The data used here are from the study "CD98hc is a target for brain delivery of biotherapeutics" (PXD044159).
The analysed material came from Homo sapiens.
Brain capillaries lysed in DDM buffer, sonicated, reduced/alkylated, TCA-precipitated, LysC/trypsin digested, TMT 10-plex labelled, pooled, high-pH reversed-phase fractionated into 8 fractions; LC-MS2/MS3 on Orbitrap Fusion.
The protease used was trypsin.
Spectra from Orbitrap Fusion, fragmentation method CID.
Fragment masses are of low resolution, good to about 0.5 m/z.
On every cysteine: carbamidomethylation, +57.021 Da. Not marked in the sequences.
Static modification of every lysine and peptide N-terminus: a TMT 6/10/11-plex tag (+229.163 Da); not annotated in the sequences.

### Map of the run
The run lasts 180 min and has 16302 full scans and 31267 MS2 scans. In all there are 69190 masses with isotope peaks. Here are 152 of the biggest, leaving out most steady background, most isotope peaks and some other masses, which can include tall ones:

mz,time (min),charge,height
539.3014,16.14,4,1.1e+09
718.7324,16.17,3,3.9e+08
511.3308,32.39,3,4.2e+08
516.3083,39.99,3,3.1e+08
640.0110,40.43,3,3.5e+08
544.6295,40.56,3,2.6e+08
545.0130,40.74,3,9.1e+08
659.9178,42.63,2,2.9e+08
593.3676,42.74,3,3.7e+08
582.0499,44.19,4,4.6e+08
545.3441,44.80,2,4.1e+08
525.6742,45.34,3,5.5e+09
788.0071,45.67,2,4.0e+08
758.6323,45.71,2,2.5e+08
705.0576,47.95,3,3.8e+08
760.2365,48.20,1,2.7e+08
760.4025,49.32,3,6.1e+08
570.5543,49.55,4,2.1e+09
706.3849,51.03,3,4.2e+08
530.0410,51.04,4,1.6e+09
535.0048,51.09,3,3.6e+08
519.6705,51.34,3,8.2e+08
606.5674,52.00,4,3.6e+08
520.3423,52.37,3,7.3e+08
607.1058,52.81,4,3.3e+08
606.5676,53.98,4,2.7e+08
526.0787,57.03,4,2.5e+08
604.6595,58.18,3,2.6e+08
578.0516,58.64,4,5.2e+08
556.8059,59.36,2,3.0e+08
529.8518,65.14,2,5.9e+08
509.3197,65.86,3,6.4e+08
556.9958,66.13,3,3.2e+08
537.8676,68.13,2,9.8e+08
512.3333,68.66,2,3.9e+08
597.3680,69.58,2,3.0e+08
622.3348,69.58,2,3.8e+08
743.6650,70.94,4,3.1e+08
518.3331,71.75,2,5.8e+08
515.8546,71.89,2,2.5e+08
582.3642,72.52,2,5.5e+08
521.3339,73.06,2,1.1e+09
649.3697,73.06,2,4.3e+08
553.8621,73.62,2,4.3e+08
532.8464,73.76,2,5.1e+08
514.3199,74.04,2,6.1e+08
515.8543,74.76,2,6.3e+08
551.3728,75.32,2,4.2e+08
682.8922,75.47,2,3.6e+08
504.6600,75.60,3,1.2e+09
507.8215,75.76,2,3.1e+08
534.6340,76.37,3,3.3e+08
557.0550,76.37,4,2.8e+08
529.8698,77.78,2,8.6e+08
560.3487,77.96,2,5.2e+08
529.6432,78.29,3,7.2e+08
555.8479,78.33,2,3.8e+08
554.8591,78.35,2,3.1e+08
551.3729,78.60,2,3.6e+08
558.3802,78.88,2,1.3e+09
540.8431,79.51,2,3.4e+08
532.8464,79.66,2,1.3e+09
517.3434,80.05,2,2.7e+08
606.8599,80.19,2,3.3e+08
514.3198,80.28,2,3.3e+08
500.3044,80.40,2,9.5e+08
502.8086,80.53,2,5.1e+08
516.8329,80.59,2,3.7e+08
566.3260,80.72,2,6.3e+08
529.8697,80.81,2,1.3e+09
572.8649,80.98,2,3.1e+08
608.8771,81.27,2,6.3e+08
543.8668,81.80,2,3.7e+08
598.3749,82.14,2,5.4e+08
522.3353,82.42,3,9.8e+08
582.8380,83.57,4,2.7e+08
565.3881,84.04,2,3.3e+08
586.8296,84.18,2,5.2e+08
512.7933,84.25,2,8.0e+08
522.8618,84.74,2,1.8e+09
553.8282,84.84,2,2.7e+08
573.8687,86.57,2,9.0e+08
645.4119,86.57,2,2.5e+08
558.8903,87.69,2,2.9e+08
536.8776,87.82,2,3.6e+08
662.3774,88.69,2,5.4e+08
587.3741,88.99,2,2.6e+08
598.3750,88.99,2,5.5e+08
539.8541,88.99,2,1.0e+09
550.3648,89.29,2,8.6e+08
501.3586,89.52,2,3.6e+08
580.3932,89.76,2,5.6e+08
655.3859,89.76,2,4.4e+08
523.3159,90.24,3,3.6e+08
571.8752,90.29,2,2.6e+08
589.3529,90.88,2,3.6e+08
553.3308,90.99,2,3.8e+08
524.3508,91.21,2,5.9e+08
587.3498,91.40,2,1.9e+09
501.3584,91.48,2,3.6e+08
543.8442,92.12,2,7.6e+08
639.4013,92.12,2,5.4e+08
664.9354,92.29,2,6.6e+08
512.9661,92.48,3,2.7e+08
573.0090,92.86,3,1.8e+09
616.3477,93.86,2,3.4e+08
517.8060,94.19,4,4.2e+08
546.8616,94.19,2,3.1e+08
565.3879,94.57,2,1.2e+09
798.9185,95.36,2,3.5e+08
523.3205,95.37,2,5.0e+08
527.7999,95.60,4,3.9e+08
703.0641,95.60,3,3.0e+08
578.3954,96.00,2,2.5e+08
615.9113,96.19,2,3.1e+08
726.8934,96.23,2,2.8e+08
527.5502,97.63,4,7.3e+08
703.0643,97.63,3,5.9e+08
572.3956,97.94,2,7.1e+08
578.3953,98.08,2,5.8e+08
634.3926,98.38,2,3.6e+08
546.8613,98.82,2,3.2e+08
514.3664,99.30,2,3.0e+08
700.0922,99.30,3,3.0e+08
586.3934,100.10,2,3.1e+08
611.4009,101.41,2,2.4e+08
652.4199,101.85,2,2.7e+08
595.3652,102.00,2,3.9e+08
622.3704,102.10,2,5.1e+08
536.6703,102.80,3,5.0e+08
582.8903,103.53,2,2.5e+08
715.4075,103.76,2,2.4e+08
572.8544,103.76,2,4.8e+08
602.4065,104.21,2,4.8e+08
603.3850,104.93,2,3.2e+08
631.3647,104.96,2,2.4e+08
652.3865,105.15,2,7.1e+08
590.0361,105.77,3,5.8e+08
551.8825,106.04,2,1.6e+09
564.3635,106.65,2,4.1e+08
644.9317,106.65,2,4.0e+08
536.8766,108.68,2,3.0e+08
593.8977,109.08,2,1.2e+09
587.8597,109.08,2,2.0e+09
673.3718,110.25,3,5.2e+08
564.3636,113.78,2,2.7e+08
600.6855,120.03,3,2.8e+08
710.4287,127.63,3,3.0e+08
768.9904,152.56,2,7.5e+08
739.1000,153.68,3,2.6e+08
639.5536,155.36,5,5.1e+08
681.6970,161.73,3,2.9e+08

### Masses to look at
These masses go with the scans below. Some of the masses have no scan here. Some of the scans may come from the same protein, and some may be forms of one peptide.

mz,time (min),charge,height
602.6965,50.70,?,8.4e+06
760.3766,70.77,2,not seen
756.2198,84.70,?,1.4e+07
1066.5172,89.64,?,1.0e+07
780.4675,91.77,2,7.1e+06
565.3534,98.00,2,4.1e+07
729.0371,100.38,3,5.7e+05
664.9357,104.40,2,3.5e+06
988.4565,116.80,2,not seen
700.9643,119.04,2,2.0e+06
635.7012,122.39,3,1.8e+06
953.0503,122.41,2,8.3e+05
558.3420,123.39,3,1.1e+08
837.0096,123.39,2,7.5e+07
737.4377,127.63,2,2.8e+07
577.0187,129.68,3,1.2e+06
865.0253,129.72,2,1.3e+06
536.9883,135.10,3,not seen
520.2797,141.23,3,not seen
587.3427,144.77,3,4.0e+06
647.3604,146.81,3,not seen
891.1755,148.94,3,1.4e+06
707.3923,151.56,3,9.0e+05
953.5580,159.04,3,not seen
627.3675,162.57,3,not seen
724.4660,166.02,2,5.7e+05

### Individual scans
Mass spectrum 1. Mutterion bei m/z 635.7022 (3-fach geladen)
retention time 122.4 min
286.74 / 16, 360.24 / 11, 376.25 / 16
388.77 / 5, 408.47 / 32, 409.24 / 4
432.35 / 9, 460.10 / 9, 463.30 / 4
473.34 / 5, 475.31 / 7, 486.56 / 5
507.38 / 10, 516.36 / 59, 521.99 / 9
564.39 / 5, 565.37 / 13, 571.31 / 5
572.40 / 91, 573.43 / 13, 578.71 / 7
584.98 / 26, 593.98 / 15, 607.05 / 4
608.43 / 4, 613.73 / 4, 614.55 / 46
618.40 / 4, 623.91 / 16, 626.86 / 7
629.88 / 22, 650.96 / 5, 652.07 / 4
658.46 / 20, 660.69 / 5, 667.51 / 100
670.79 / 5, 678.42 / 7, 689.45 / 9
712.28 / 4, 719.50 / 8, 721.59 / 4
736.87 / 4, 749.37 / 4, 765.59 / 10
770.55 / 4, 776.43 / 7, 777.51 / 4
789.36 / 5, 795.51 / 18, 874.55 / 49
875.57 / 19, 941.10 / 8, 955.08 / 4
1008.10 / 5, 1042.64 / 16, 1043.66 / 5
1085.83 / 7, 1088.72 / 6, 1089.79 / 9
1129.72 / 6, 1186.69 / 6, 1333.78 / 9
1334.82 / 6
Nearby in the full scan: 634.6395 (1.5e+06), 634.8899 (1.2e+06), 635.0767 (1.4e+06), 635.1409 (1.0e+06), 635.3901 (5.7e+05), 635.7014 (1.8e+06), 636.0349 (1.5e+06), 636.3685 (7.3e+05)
Candidates, best first:
* VLTSPFPASGM(+15.99)PVK	0.99
Protein: Collagen alpha-2(VIII) chain (COL8A2, P25067)
Ions assigned: 286.74 -> y3(2+); 360.24 -> y4(2+); 376.25 -> y1; 388.77 -> y5(2+); 432.35 -> y6(2+); 475.31 -> y2; 486.56 -> b7(2+); 507.38 -> y8-H2O(2+); 516.36 -> y8(2+); 521.99 -> b8(2+); 565.37 -> b9(2+); 572.40 -> y3; 573.43 -> y3 13C; 584.98 -> b10-H2O(2+); 593.98 -> b10(2+); 658.46 -> b11-H2O(2+); 667.51 -> b11(2+); 719.50 -> y4; 765.59 -> b13(2+); 776.43 -> y5; 777.51 -> y5 13C; 874.55 -> b6; 875.57 -> b6 13C; 1042.64 -> b8; 1043.66 -> b8 13C; 1129.72 -> b9; 1186.69 -> b10; 1333.78 -> b11; 1334.82 -> b11 13C

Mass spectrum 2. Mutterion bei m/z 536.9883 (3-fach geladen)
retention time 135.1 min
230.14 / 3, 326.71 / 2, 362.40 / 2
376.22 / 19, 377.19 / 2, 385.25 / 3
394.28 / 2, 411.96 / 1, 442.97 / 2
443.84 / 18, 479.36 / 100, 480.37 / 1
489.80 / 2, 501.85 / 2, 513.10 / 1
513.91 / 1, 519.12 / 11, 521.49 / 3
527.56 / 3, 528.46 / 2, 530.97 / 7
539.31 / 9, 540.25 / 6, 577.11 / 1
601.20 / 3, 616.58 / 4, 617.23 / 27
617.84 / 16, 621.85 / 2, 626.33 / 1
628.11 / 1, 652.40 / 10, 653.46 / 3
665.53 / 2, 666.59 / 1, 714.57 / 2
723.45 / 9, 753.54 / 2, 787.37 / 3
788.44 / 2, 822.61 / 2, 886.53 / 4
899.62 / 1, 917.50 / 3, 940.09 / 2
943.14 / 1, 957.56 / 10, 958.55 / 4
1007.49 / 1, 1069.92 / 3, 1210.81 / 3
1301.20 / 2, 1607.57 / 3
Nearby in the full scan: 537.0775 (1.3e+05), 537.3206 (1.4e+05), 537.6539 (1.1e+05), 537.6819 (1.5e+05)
Candidates, best first:
* GTNVWVALYK	0.99
Protein: Collagen alpha-2(VIII) chain (COL8A2, P25067)
Ions assigned: 362.40 -> y4(2+); 376.22 -> y1; 377.19 -> y1 13C; 385.25 -> b5-H2O(2+); 443.84 -> b6(2+); 479.36 -> b7(2+); 530.97 -> parent-H2O(3+); 539.31 -> y2; 601.20 -> b4; 617.23 -> b9(2+); 652.40 -> y3; 653.46 -> y3 13C; 723.45 -> y4; 787.37 -> b5; 788.44 -> b5 13C; 822.61 -> y5; 886.53 -> b6; 957.56 -> b7; 958.55 -> b7 13C

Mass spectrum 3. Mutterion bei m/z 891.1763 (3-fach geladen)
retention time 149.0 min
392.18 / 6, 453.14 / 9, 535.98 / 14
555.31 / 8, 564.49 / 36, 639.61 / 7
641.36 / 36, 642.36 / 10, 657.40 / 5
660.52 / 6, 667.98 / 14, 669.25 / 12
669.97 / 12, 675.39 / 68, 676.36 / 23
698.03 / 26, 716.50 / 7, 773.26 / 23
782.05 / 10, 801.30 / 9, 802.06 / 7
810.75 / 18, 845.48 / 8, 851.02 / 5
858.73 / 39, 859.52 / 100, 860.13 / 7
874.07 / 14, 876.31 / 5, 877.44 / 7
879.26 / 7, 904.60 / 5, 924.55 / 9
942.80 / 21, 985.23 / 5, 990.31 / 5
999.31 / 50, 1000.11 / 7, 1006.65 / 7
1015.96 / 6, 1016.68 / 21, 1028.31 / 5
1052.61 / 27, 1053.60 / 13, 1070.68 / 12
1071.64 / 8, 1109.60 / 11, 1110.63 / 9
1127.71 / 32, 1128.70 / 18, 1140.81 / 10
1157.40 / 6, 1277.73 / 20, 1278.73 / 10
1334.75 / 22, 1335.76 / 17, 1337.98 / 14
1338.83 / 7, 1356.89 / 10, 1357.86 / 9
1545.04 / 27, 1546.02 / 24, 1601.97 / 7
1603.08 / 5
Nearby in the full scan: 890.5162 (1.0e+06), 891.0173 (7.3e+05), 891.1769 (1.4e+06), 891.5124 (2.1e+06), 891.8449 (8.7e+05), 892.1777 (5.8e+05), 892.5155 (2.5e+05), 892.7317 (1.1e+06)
Candidates, best first:
* GPSGIP(+15.99)GLQGPAGPIGP(+15.99)QGLP(+15.99)GLK	0.35
Protein: Collagen alpha-2(VIII) chain (COL8A2, P25067), if the peptide is right
Ions assigned: 535.98 -> y8(2+); 564.49 -> y9(2+); 639.61 -> b12(2+); 641.36 -> b5; 642.36 -> b5 13C; 667.98 -> b13(2+); 698.03 -> y12(2+); 716.50 -> b14(2+); 782.05 -> y14(2+); 810.75 -> y15(2+); 924.55 -> b8; 1015.96 -> y19(2+); 1052.61 -> b9; 1070.68 -> y8; 1071.64 -> y8 13C; 1109.60 -> b10; 1127.71 -> y9; 1128.70 -> y9 13C; 1277.73 -> b12; 1278.73 -> b12 13C; 1334.75 -> b13; 1335.76 -> b13 13C; 1337.98 -> y11; 1338.83 -> y11 13C; 1545.04 -> b15; 1546.02 -> b15 13C; 1601.97 -> b16; 1603.08 -> b16 13C

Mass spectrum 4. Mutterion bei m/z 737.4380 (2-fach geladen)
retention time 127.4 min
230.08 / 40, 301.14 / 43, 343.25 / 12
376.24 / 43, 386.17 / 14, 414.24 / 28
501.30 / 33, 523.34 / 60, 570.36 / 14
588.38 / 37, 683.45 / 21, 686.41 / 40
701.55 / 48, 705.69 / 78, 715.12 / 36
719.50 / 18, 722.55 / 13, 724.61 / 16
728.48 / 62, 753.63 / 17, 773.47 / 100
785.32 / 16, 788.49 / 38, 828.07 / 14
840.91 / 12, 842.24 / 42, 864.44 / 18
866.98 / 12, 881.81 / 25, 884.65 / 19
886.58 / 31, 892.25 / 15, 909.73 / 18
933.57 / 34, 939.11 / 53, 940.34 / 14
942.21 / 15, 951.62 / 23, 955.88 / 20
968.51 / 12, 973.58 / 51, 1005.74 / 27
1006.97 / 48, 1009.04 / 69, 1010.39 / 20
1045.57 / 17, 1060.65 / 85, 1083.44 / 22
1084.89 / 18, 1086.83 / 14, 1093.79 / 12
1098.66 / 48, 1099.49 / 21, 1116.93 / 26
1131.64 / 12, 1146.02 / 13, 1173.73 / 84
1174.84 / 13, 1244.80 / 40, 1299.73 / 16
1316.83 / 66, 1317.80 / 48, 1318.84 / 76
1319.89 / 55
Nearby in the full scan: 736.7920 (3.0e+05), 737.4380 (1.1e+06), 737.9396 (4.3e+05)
Candidates, best first:
* ALSSLSYFK	0.99
Protein: Aminopeptidase N (ANPEP, P15144)
Ions assigned: 301.14 -> b1; 376.24 -> y1; 386.17 -> a2; 414.24 -> b2; 501.30 -> b3; 523.34 -> y2; 570.36 -> b4-H2O; 588.38 -> b4; 683.45 -> b5-H2O; 686.41 -> y3; 701.55 -> b5; 728.48 -> parent-H2O(2+); 773.47 -> y4; 788.49 -> b6; 886.58 -> y5; 933.57 -> b7-H2O; 951.62 -> b7; 973.58 -> y6; 1060.65 -> y7; 1098.66 -> b8; 1099.49 -> b8 13C; 1173.73 -> y8; 1174.84 -> y8 13C

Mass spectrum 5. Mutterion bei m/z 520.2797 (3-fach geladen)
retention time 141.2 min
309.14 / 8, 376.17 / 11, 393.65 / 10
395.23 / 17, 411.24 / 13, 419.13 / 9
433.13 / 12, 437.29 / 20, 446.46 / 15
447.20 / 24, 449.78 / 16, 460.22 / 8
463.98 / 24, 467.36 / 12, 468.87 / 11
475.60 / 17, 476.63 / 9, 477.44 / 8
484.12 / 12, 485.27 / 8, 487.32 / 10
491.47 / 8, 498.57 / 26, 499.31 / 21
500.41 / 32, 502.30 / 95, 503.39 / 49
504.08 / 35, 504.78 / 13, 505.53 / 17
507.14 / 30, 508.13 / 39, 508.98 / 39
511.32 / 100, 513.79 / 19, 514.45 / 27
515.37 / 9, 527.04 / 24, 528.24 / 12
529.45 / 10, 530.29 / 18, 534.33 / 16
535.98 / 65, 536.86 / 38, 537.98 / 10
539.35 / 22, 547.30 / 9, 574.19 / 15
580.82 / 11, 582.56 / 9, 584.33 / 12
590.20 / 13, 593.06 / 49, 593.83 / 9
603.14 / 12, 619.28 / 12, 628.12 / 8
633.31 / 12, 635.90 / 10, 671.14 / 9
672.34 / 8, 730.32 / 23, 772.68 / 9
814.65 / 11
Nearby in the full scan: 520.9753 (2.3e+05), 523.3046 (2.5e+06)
Candidates, best first: no confident match

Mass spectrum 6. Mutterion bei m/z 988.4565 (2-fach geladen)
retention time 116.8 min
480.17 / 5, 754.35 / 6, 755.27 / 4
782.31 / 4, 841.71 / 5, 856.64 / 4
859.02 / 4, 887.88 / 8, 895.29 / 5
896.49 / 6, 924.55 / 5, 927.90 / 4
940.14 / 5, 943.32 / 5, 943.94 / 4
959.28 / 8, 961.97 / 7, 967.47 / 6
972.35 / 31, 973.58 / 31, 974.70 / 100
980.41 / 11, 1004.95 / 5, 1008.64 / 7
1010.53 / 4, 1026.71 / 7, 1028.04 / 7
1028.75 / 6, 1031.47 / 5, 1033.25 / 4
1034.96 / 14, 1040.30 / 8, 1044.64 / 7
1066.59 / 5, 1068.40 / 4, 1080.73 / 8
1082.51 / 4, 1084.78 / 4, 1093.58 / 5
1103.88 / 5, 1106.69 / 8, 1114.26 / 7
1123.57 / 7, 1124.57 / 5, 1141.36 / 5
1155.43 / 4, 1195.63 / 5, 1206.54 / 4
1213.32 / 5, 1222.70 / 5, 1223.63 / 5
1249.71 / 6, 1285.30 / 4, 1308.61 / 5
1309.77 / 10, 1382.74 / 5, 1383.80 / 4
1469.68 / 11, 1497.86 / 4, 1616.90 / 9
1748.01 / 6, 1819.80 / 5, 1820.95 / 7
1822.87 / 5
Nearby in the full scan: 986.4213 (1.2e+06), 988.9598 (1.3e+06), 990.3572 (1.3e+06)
Candidates, best first:
* MFCNINNVCNFASR	0.90
Protein: Collagen alpha-5(IV) chain (COL4A5, P29400)
Ions assigned: 782.31 -> b4; 895.29 -> b5; 967.47 -> y8; 980.41 -> parent-NH3(2+); 1123.57 -> b7; 1124.57 -> b7 13C; 1222.70 -> b8; 1308.61 -> y11; 1382.74 -> b9; 1383.80 -> b9 13C

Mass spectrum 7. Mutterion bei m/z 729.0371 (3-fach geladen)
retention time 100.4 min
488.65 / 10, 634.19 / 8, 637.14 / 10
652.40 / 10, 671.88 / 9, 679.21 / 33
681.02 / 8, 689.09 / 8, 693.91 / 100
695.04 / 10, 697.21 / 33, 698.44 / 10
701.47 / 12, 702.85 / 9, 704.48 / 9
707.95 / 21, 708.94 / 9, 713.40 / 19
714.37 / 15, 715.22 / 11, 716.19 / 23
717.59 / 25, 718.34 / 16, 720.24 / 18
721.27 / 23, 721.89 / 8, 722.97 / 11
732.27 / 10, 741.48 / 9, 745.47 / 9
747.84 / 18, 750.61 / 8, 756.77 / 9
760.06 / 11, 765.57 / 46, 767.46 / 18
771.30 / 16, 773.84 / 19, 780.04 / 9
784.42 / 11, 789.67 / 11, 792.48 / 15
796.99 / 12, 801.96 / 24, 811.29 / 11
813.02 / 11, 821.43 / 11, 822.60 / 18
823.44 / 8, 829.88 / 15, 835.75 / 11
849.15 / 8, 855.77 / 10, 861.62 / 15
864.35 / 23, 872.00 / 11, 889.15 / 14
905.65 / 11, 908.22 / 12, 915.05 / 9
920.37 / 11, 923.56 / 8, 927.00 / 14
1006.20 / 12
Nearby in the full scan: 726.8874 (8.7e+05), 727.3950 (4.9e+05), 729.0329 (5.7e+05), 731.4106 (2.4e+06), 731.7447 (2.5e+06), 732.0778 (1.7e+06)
Candidates, best first: unassigned

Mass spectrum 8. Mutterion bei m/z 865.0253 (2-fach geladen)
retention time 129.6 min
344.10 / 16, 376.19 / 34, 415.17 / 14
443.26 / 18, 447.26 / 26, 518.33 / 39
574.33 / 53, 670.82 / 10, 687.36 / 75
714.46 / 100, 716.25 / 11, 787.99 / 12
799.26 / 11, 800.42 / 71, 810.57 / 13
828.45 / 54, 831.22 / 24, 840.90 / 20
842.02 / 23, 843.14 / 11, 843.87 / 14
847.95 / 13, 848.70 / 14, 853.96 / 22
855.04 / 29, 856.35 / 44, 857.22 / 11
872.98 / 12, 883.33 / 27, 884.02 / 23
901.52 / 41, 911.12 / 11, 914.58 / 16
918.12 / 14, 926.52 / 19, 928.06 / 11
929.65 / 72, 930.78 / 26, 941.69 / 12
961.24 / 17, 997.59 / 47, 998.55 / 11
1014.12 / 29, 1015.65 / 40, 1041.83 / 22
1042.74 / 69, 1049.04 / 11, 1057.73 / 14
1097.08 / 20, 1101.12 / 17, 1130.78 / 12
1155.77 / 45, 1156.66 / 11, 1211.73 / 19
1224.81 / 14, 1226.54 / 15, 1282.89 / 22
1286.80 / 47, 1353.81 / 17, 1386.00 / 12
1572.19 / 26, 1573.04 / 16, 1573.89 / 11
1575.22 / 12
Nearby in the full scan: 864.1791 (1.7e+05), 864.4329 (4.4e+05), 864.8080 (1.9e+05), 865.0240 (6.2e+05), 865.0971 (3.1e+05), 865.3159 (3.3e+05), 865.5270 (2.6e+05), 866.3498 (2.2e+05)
Candidates, best first:
* NVMILTNPVAAK	0.99
Protein: Testin (TES, Q9UGI8)
Ions assigned: 344.10 -> b1; 376.19 -> y1; 415.17 -> a2; 443.26 -> b2; 447.26 -> y2; 518.33 -> y3; 574.33 -> b3; 687.36 -> b4; 714.46 -> y5; 800.42 -> b5; 828.45 -> y6; 856.35 -> parent-H2O(2+); 901.52 -> b6; 929.65 -> y7; 930.78 -> y7 13C; 997.59 -> b7-H2O; 1015.65 -> b7; 1042.74 -> y8; 1155.77 -> y9; 1156.66 -> y9 13C; 1211.73 -> b9; 1286.80 -> y10; 1353.81 -> b11

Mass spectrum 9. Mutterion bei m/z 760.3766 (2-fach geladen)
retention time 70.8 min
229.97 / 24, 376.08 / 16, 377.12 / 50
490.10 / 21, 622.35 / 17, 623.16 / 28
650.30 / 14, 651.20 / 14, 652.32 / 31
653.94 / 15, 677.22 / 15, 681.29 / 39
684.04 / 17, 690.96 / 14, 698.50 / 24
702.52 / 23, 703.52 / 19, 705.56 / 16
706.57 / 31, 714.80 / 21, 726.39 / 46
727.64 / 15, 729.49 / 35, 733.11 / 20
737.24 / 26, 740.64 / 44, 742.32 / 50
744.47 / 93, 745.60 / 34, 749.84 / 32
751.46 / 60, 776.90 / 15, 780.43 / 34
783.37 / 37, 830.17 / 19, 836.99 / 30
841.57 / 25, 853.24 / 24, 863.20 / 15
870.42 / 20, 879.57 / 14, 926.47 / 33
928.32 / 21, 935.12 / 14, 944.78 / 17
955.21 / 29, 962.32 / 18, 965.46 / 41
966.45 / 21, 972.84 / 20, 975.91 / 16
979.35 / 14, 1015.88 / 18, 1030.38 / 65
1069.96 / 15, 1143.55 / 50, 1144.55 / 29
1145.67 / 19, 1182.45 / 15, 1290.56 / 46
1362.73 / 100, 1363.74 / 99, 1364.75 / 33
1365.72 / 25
Candidates, best first:
* FLCSCCSK	0.99
Protein: Testin (TES, Q9UGI8)
Ions assigned: 376.08 -> y1; 377.12 -> b1; 490.10 -> b2; 622.35 -> a3; 623.16 -> y3; 650.30 -> b3; 737.24 -> b4; 751.46 -> parent-H2O(2+); 783.37 -> y4; 870.42 -> y5; 1030.38 -> y6; 1143.55 -> y7

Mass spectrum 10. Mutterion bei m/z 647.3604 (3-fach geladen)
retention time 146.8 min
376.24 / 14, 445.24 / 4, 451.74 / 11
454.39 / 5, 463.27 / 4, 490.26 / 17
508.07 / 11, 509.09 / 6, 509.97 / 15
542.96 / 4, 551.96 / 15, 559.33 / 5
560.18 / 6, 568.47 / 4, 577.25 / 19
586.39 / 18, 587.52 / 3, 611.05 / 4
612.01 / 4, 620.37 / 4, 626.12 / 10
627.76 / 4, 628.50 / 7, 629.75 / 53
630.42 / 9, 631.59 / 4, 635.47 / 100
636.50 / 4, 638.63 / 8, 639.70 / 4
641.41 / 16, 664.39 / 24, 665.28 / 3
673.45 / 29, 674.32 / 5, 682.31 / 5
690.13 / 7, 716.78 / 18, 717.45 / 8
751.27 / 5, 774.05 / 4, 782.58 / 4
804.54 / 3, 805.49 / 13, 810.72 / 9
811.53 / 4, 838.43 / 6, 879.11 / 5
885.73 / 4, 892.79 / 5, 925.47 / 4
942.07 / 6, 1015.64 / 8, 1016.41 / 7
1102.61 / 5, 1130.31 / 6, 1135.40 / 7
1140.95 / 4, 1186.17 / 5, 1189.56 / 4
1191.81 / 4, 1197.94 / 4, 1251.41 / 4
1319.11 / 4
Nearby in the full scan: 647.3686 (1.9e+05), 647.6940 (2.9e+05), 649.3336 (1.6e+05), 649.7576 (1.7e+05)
Candidates, best first:
* SLLFDPLSSSSSNK	0.99
Protein: Aminopeptidase N (ANPEP, P15144)
Ions assigned: 376.24 -> y1; 451.74 -> b6(2+); 463.27 -> y7(2+); 490.26 -> y2; 508.07 -> b7(2+); 551.96 -> b8(2+); 568.47 -> y9(2+); 577.25 -> y3; 586.39 -> b9-H2O(2+); 626.12 -> y10(2+); 629.75 -> b10-H2O(2+); 641.41 -> parent-H2O(3+); 664.39 -> y4; 665.28 -> y4 13C; 682.31 -> b11(2+); 716.78 -> b12-H2O(2+); 751.27 -> y5; 805.49 -> b5; 838.43 -> y6; 925.47 -> y7; 1015.64 -> b7; 1102.61 -> b8; 1189.56 -> b9

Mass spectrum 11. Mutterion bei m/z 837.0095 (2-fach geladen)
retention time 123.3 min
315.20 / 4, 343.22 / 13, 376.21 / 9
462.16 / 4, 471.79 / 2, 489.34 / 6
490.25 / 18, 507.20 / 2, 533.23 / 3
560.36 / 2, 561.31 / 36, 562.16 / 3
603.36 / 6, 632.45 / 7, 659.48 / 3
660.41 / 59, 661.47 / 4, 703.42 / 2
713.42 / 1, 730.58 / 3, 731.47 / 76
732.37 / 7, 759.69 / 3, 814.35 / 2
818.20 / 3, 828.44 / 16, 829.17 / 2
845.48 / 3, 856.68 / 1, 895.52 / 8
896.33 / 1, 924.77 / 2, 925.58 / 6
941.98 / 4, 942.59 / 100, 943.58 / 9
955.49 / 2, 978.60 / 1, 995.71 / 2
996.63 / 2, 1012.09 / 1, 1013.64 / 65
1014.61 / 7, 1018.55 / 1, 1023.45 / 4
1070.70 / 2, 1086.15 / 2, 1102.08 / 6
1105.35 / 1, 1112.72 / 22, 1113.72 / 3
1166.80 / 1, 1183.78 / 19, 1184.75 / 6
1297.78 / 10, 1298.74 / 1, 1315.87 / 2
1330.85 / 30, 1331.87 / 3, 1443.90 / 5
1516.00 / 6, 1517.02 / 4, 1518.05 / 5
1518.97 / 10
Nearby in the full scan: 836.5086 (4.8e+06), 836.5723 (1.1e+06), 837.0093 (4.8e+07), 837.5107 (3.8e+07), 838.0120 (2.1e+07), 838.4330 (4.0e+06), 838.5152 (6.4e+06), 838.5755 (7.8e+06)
Candidates, best first:
* LFAVAPNQNLK	0.99
Protein: Collagen alpha-2(VI) chain (COL6A2, P12110)
Ions assigned: 315.20 -> a1; 343.22 -> b1; 376.21 -> y1; 471.79 -> y6(2+); 489.34 -> y2; 490.25 -> b2; 533.23 -> a3; 561.31 -> b3; 562.16 -> b3 13C; 603.36 -> y3; 632.45 -> a4; 660.41 -> b4; 661.47 -> b4 13C; 703.42 -> a5; 731.47 -> y4 or b5; 845.48 -> y5; 942.59 -> y6; 943.58 -> y6 13C; 996.63 -> y7-NH3; 1013.64 -> y7; 1014.61 -> y7 13C; 1070.70 -> b8; 1112.72 -> y8; 1113.72 -> y8 13C; 1183.78 -> y9; 1297.78 -> b10; 1298.74 -> b10 13C; 1330.85 -> y10; 1331.87 -> y10 13C

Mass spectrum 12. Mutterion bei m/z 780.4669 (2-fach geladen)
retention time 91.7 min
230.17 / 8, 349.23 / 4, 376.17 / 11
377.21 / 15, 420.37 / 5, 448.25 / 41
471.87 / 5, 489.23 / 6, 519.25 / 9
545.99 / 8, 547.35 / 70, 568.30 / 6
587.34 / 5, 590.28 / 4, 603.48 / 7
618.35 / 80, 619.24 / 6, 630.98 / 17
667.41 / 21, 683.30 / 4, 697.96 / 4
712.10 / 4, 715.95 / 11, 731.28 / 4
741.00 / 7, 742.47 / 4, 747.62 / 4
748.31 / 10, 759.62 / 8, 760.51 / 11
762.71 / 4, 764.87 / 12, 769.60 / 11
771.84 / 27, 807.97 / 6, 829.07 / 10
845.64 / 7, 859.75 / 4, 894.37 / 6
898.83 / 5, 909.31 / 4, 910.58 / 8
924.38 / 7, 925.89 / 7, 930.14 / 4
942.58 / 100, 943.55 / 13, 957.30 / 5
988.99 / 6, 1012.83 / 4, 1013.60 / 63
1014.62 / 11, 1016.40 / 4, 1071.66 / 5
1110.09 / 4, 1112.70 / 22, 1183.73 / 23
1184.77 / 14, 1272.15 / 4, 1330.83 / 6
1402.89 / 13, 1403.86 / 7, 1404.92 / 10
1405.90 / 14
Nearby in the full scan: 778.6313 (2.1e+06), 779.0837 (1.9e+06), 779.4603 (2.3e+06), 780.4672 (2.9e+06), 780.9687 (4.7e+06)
Compared with scan 11, the neutral mass is about 113.09 Da lighter. Recurring here: that scan's y2, y3, y5, y6, y6(2+), y7, y8 and y9. Shifted by that mass: scan 11's b2 to 377.21 (b1 here), b3 to 448.25 (b2 here), b4 to 547.35 (b3 here).
Candidates, best first:
* FAVAPNQNLK	0.99
Protein: Collagen alpha-2(VI) chain (COL6A2, P12110)
Ions assigned: 349.23 -> a1; 376.17 -> y1; 377.21 -> b1; 420.37 -> a2; 448.25 -> b2; 471.87 -> y6(2+); 489.23 -> y2; 519.25 -> a3; 547.35 -> b3; 603.48 -> y3; 618.35 -> b4; 619.24 -> b4 13C; 845.64 -> y5; 942.58 -> y6; 943.55 -> y6 13C; 1013.60 -> y7; 1014.62 -> y7 13C; 1071.66 -> b8; 1112.70 -> y8; 1183.73 -> y9

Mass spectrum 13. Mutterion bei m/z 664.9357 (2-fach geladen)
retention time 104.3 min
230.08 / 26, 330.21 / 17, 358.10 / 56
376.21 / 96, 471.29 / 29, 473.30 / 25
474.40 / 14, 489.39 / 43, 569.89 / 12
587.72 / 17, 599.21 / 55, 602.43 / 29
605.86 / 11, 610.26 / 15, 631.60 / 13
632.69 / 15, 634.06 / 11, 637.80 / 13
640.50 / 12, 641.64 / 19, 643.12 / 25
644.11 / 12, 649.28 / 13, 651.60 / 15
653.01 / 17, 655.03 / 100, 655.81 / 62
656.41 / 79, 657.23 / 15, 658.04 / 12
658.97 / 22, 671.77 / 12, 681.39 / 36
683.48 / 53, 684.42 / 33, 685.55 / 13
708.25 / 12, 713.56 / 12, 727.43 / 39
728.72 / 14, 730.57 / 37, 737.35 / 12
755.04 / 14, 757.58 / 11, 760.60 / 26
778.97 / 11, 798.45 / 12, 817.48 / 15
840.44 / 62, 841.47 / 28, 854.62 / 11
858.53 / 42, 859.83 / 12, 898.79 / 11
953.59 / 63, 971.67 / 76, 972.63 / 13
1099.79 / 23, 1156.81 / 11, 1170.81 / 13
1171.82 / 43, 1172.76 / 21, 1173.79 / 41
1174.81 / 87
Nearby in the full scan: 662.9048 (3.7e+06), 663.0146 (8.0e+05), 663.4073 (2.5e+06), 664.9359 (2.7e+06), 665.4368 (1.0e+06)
Candidates, best first:
* QLQQLLK	0.80
* QLQQILK	0.15
Protein: Fibulin-7 (FBLN7, Q53RD9) (or a close relative)
Ions assigned, taking the likeliest candidate: 330.21 -> a1; 358.10 -> b1; 376.21 -> y1; 471.29 -> b2; 489.39 -> y2; 599.21 -> b3; 602.43 -> y3; 727.43 -> b4; 730.57 -> y4; 840.44 -> b5; 841.47 -> b5 13C; 858.53 -> y5; 953.59 -> b6; 971.67 -> y6; 972.63 -> y6 13C

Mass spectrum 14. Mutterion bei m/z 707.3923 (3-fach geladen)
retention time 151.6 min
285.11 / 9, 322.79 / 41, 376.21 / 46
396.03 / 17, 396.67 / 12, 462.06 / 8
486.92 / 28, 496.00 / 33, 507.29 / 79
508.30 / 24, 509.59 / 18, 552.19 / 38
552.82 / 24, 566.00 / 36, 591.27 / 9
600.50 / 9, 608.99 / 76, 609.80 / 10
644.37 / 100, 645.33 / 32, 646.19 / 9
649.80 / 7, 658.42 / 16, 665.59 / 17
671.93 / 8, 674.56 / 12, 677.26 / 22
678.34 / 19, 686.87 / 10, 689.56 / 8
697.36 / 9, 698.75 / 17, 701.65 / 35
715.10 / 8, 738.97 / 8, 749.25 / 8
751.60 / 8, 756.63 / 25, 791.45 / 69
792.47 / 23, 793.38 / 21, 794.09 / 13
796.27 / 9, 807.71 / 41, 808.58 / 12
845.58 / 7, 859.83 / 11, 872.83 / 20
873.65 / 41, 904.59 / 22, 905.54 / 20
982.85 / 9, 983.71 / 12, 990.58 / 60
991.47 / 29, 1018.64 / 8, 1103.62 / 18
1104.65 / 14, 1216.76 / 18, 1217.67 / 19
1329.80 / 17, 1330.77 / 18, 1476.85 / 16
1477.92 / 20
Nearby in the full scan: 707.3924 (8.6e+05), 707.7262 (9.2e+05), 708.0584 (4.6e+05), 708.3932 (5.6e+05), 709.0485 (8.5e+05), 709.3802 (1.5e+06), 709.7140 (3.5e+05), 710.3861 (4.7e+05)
Candidates, best first:
* TMQSPTDILLFHMK	0.99
Protein: Collagen alpha-2(VI) chain (COL6A2, P12110)
Ions assigned: 322.79 -> y3(2+); 376.21 -> y1; 462.06 -> b2; 486.92 -> b7-H2O(2+); 496.00 -> b7(2+); 507.29 -> y2; 508.30 -> y2 13C; 509.59 -> y6(2+); 552.19 -> b8(2+); 566.00 -> y7(2+); 608.99 -> b9(2+); 644.37 -> y3; 645.33 -> y3 13C; 665.59 -> b10(2+); 677.26 -> b4; 701.65 -> parent-H2O(3+); 738.97 -> b11(2+); 791.45 -> y4; 792.47 -> y4 13C; 807.71 -> b12(2+); 872.83 -> b13(2+); 904.59 -> y5; 990.58 -> b7; 991.47 -> b7 13C; 1103.62 -> b8; 1104.65 -> b8 13C; 1216.76 -> b9; 1329.80 -> b10; 1330.77 -> b10 13C; 1476.85 -> b11

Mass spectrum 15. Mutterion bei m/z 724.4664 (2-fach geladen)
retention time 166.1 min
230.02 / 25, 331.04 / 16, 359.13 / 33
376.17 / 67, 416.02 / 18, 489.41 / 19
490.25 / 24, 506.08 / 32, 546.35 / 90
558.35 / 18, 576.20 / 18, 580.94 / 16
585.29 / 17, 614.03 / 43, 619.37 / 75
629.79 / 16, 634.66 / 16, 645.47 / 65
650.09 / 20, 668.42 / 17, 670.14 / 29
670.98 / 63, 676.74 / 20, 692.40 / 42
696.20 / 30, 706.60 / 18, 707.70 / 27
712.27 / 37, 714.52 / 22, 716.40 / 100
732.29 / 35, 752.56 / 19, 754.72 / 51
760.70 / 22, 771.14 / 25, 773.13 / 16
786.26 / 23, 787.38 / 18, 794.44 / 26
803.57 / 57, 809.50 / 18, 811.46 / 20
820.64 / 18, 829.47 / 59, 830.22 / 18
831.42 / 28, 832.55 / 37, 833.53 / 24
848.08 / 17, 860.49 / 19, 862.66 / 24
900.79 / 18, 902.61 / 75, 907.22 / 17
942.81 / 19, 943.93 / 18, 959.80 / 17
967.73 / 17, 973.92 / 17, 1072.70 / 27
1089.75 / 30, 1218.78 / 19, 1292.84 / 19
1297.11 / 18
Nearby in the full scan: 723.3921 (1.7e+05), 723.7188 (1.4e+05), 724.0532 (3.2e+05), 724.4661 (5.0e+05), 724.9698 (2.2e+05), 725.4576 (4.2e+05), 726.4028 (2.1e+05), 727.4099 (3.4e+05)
Candidates, best first:
* EFLIAVGLK	0.99
Protein: Autophagy-related protein 2 homolog B (ATG2B, Q96BY7)
Ions assigned: 331.04 -> a1; 359.13 -> b1; 376.17 -> y1; 489.41 -> y2; 506.08 -> b2; 546.35 -> y3; 619.37 -> b3; 645.47 -> y4; 714.52 -> b4-H2O; 716.40 -> y5; 732.29 -> b4; 803.57 -> b5; 829.47 -> y6; 902.61 -> b6; 942.81 -> y7; 1072.70 -> b8; 1089.75 -> y8

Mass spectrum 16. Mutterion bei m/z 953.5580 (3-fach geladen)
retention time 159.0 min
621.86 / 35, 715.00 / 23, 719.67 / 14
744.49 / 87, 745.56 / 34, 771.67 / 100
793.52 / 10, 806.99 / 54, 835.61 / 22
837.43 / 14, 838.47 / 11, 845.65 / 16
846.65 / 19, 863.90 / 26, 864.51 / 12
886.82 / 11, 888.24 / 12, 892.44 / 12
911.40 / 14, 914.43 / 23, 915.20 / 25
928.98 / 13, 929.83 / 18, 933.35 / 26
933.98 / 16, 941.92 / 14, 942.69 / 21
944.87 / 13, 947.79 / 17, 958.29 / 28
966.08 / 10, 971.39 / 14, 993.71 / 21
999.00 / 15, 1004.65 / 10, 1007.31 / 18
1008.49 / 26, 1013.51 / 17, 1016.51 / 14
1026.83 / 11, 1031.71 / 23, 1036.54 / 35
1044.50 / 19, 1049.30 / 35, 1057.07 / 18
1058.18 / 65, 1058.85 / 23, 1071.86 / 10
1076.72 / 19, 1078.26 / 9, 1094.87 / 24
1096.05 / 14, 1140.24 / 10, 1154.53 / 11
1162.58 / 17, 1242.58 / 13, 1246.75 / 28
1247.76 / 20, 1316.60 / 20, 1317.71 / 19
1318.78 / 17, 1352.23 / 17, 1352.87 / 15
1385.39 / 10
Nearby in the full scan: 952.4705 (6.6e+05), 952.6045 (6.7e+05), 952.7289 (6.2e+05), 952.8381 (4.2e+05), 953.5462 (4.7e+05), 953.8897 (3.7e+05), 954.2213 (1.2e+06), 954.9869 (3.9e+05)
Candidates, best first:
* EAVKNLEWIAGGTWTPSALK	0.90
Protein: Collagen alpha-2(VI) chain (COL6A2, P12110)
Ions assigned: 621.86 -> b7(2+); 715.00 -> b8(2+); 744.49 -> y5; 745.56 -> y5 13C; 771.67 -> b9(2+); 806.99 -> b10(2+); 835.61 -> b11(2+); 845.65 -> y6; 947.79 -> parent-H2O(3+); 1031.71 -> y7; 1049.30 -> b15-H2O(2+); 1058.18 -> b15(2+); 1246.75 -> y10; 1247.76 -> y10 13C

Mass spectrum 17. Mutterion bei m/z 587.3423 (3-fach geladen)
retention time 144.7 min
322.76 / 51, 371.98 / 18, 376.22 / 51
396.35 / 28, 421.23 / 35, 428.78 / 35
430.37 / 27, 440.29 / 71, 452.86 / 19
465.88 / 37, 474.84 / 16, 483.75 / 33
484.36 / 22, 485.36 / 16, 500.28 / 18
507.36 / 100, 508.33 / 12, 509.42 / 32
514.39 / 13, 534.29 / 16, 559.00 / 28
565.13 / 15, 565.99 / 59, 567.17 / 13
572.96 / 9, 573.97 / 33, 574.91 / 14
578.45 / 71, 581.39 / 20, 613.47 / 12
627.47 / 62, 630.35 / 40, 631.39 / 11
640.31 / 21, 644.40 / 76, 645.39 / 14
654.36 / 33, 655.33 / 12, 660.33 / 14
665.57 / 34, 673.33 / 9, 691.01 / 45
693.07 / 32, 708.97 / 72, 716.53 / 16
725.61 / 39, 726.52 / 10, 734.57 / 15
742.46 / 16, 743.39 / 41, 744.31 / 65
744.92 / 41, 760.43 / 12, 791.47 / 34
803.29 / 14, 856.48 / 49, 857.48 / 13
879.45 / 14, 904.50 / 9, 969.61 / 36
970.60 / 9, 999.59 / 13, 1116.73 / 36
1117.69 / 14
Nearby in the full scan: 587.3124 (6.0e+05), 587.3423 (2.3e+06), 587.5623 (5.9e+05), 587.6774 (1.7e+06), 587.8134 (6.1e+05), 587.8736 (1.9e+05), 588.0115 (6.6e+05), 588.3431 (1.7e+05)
Relative to scan 14, this peptide measures about 360.15 Da lighter. Shared peaks include that scan's y1, y2, y3, y3(2+), y4, y5, y6(2+) and y7(2+). Moved by the same mass, divided by the ion's charge: that scan's b7 to 630.35 (b4 here), b8 to 743.39 (b5 here), b9 to 856.48 (b6 here), b9(2+) to 428.78 (b6(2+) here), b10 to 969.61 (b7 here).
Candidates, best first:
* SPTDILLFHMK	0.99
Protein: Collagen alpha-2(VI) chain (COL6A2, P12110)
Ions assigned: 322.76 -> y3(2+); 376.22 -> y1; 396.35 -> y4(2+) or b2-H2O; 428.78 -> b6(2+); 452.86 -> y5(2+); 507.36 -> y2; 508.33 -> y2 13C; 509.42 -> y6(2+); 559.00 -> b8(2+); 565.99 -> y7(2+); 581.39 -> parent-H2O(3+); 627.47 -> b9(2+); 630.35 -> b4; 631.39 -> b4 13C; 644.40 -> y3; 645.39 -> y3 13C; 693.07 -> b10(2+); 743.39 -> b5; 791.47 -> y4; 856.48 -> b6; 857.48 -> b6 13C; 904.50 -> y5; 969.61 -> b7; 970.60 -> b7 13C; 1116.73 -> b8; 1117.69 -> b8 13C

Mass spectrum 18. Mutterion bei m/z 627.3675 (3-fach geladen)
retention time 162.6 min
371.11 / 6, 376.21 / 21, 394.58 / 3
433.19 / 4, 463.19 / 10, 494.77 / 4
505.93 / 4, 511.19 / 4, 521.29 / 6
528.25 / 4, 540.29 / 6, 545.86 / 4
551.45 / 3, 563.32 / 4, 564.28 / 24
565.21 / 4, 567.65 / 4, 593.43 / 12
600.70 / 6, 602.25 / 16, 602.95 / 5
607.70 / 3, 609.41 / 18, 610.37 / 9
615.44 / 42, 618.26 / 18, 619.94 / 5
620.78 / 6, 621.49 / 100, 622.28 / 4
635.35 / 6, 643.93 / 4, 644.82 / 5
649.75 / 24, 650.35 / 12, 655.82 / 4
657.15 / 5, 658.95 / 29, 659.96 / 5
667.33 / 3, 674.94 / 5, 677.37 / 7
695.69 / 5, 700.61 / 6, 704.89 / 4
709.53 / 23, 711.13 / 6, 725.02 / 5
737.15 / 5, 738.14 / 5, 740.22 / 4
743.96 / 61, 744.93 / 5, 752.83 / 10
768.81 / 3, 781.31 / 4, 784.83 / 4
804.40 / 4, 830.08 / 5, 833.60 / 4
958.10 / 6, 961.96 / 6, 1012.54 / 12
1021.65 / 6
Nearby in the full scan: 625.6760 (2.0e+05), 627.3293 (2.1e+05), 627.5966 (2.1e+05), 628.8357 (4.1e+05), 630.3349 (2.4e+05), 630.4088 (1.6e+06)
Candidates, best first:
* FQIGELANTLTSK	0.85
Protein: Formin-binding protein 4 (FNBP4, Q8N3X1)
Ions assigned: 376.21 -> y1; 463.19 -> y2; 494.77 -> b7(2+); 564.28 -> y3; 565.21 -> y3 13C; 593.43 -> b9-H2O(2+); 602.25 -> b9(2+); 618.26 -> b3; 621.49 -> parent-H2O(3+); 649.75 -> b10-H2O(2+); 658.95 -> b10(2+); 677.37 -> y4; 709.53 -> b11(2+); 743.96 -> b12-H2O(2+); 752.83 -> b12(2+) or y12(2+); 804.40 -> b5

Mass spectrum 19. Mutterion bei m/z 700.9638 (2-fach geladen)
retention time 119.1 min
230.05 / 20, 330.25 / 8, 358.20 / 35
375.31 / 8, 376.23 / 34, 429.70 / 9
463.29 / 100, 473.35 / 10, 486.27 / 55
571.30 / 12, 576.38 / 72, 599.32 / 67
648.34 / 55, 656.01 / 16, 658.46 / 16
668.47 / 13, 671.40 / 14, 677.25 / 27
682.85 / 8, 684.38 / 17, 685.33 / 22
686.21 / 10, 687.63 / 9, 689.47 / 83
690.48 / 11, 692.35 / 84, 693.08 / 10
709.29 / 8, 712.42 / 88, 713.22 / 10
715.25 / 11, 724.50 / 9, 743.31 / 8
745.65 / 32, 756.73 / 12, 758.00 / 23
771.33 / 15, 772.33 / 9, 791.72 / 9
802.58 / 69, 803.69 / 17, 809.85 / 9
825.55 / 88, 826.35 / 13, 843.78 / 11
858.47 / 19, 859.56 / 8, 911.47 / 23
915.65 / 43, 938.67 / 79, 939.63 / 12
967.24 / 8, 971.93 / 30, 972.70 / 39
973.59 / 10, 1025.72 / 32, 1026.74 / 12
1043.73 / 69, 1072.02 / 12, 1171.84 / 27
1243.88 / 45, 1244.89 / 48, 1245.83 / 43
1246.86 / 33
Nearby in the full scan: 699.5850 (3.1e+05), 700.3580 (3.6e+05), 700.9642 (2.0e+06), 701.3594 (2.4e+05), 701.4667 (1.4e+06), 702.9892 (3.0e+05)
Candidates, best first:
* QQLLLISK	0.99
Protein: Conserved oligomeric Golgi complex subunit 7 (COG7, P83436)
Ions assigned: 330.25 -> a1; 358.20 -> b1; 376.23 -> y1; 463.29 -> y2; 486.27 -> b2; 571.30 -> a3; 576.38 -> y3; 599.32 -> b3; 689.47 -> y4; 690.48 -> y4 13C; 712.42 -> b4; 713.22 -> b4 13C; 802.58 -> y5; 803.69 -> y5 13C; 825.55 -> b5; 915.65 -> y6; 938.67 -> b6; 939.63 -> b6 13C; 1025.72 -> b7; 1026.74 -> b7 13C; 1043.73 -> y7

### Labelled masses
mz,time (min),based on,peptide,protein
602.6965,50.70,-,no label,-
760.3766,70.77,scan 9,FLCSCCSK,TES
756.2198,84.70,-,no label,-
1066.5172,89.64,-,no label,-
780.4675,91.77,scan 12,FAVAPNQNLK,COL6A2
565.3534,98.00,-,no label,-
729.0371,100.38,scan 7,no label,-
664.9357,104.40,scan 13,QLQQLLK (I or L uncertain),FBLN7 (or a close relative)
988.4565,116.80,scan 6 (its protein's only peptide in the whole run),MFCNINNVCNFASR,COL4A5 (rests on one peptide)
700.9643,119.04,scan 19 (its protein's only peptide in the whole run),QQLLLISK,COG7 (rests on one peptide)
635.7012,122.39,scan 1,VLTSPFPASGM(+15.99)PVK,COL8A2
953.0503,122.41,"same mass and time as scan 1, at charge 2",VLTSPFPASGM(+15.99)PVK,COL8A2
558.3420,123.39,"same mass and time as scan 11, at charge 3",LFAVAPNQNLK,COL6A2
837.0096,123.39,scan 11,LFAVAPNQNLK,COL6A2
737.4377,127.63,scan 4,ALSSLSYFK,ANPEP
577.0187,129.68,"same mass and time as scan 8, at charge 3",NVMILTNPVAAK,TES
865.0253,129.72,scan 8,NVMILTNPVAAK,TES
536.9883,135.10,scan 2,GTNVWVALYK,COL8A2
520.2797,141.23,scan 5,no label,-
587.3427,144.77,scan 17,SPTDILLFHMK,COL6A2
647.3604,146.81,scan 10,SLLFDPLSSSSSNK,ANPEP
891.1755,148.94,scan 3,GPSGIP(+15.99)GLQGPAGPIGP(+15.99)QGLP(+15.99)GLK (only a guess),"COL8A2, if the peptide is right"
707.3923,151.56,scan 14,TMQSPTDILLFHMK,COL6A2
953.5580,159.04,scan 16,EAVKNLEWIAGGTWTPSALK,COL6A2
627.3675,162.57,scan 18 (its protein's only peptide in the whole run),FQIGELANTLTSK,FNBP4 (rests on one peptide)
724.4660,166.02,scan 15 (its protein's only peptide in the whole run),EFLIAVGLK,ATG2B (rests on one peptide)

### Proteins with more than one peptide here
- Scans 1 and 2: 2 peptides of Collagen alpha-2(VIII) chain (COL8A2, P25067). These scans cover residues 580-593 and 630-639 of its 703 residues. Scan 3 may belong here too.
- Scans 4 and 10: 2 peptides of Aminopeptidase N (ANPEP, P15144). These scans cover residues 366-379 and 698-706 of its 967 residues.
- Scans 8 and 9: 2 peptides of Testin (TES, Q9UGI8). These scans cover residues 90-101 and 389-396 of its 421 residues.
- Scans 11, 12, 14, 16 and 17: 5 peptides of Collagen alpha-2(VI) chain (COL6A2, P12110). These scans cover residues 58-71, 187-197 and 689-708 of its 1019 residues.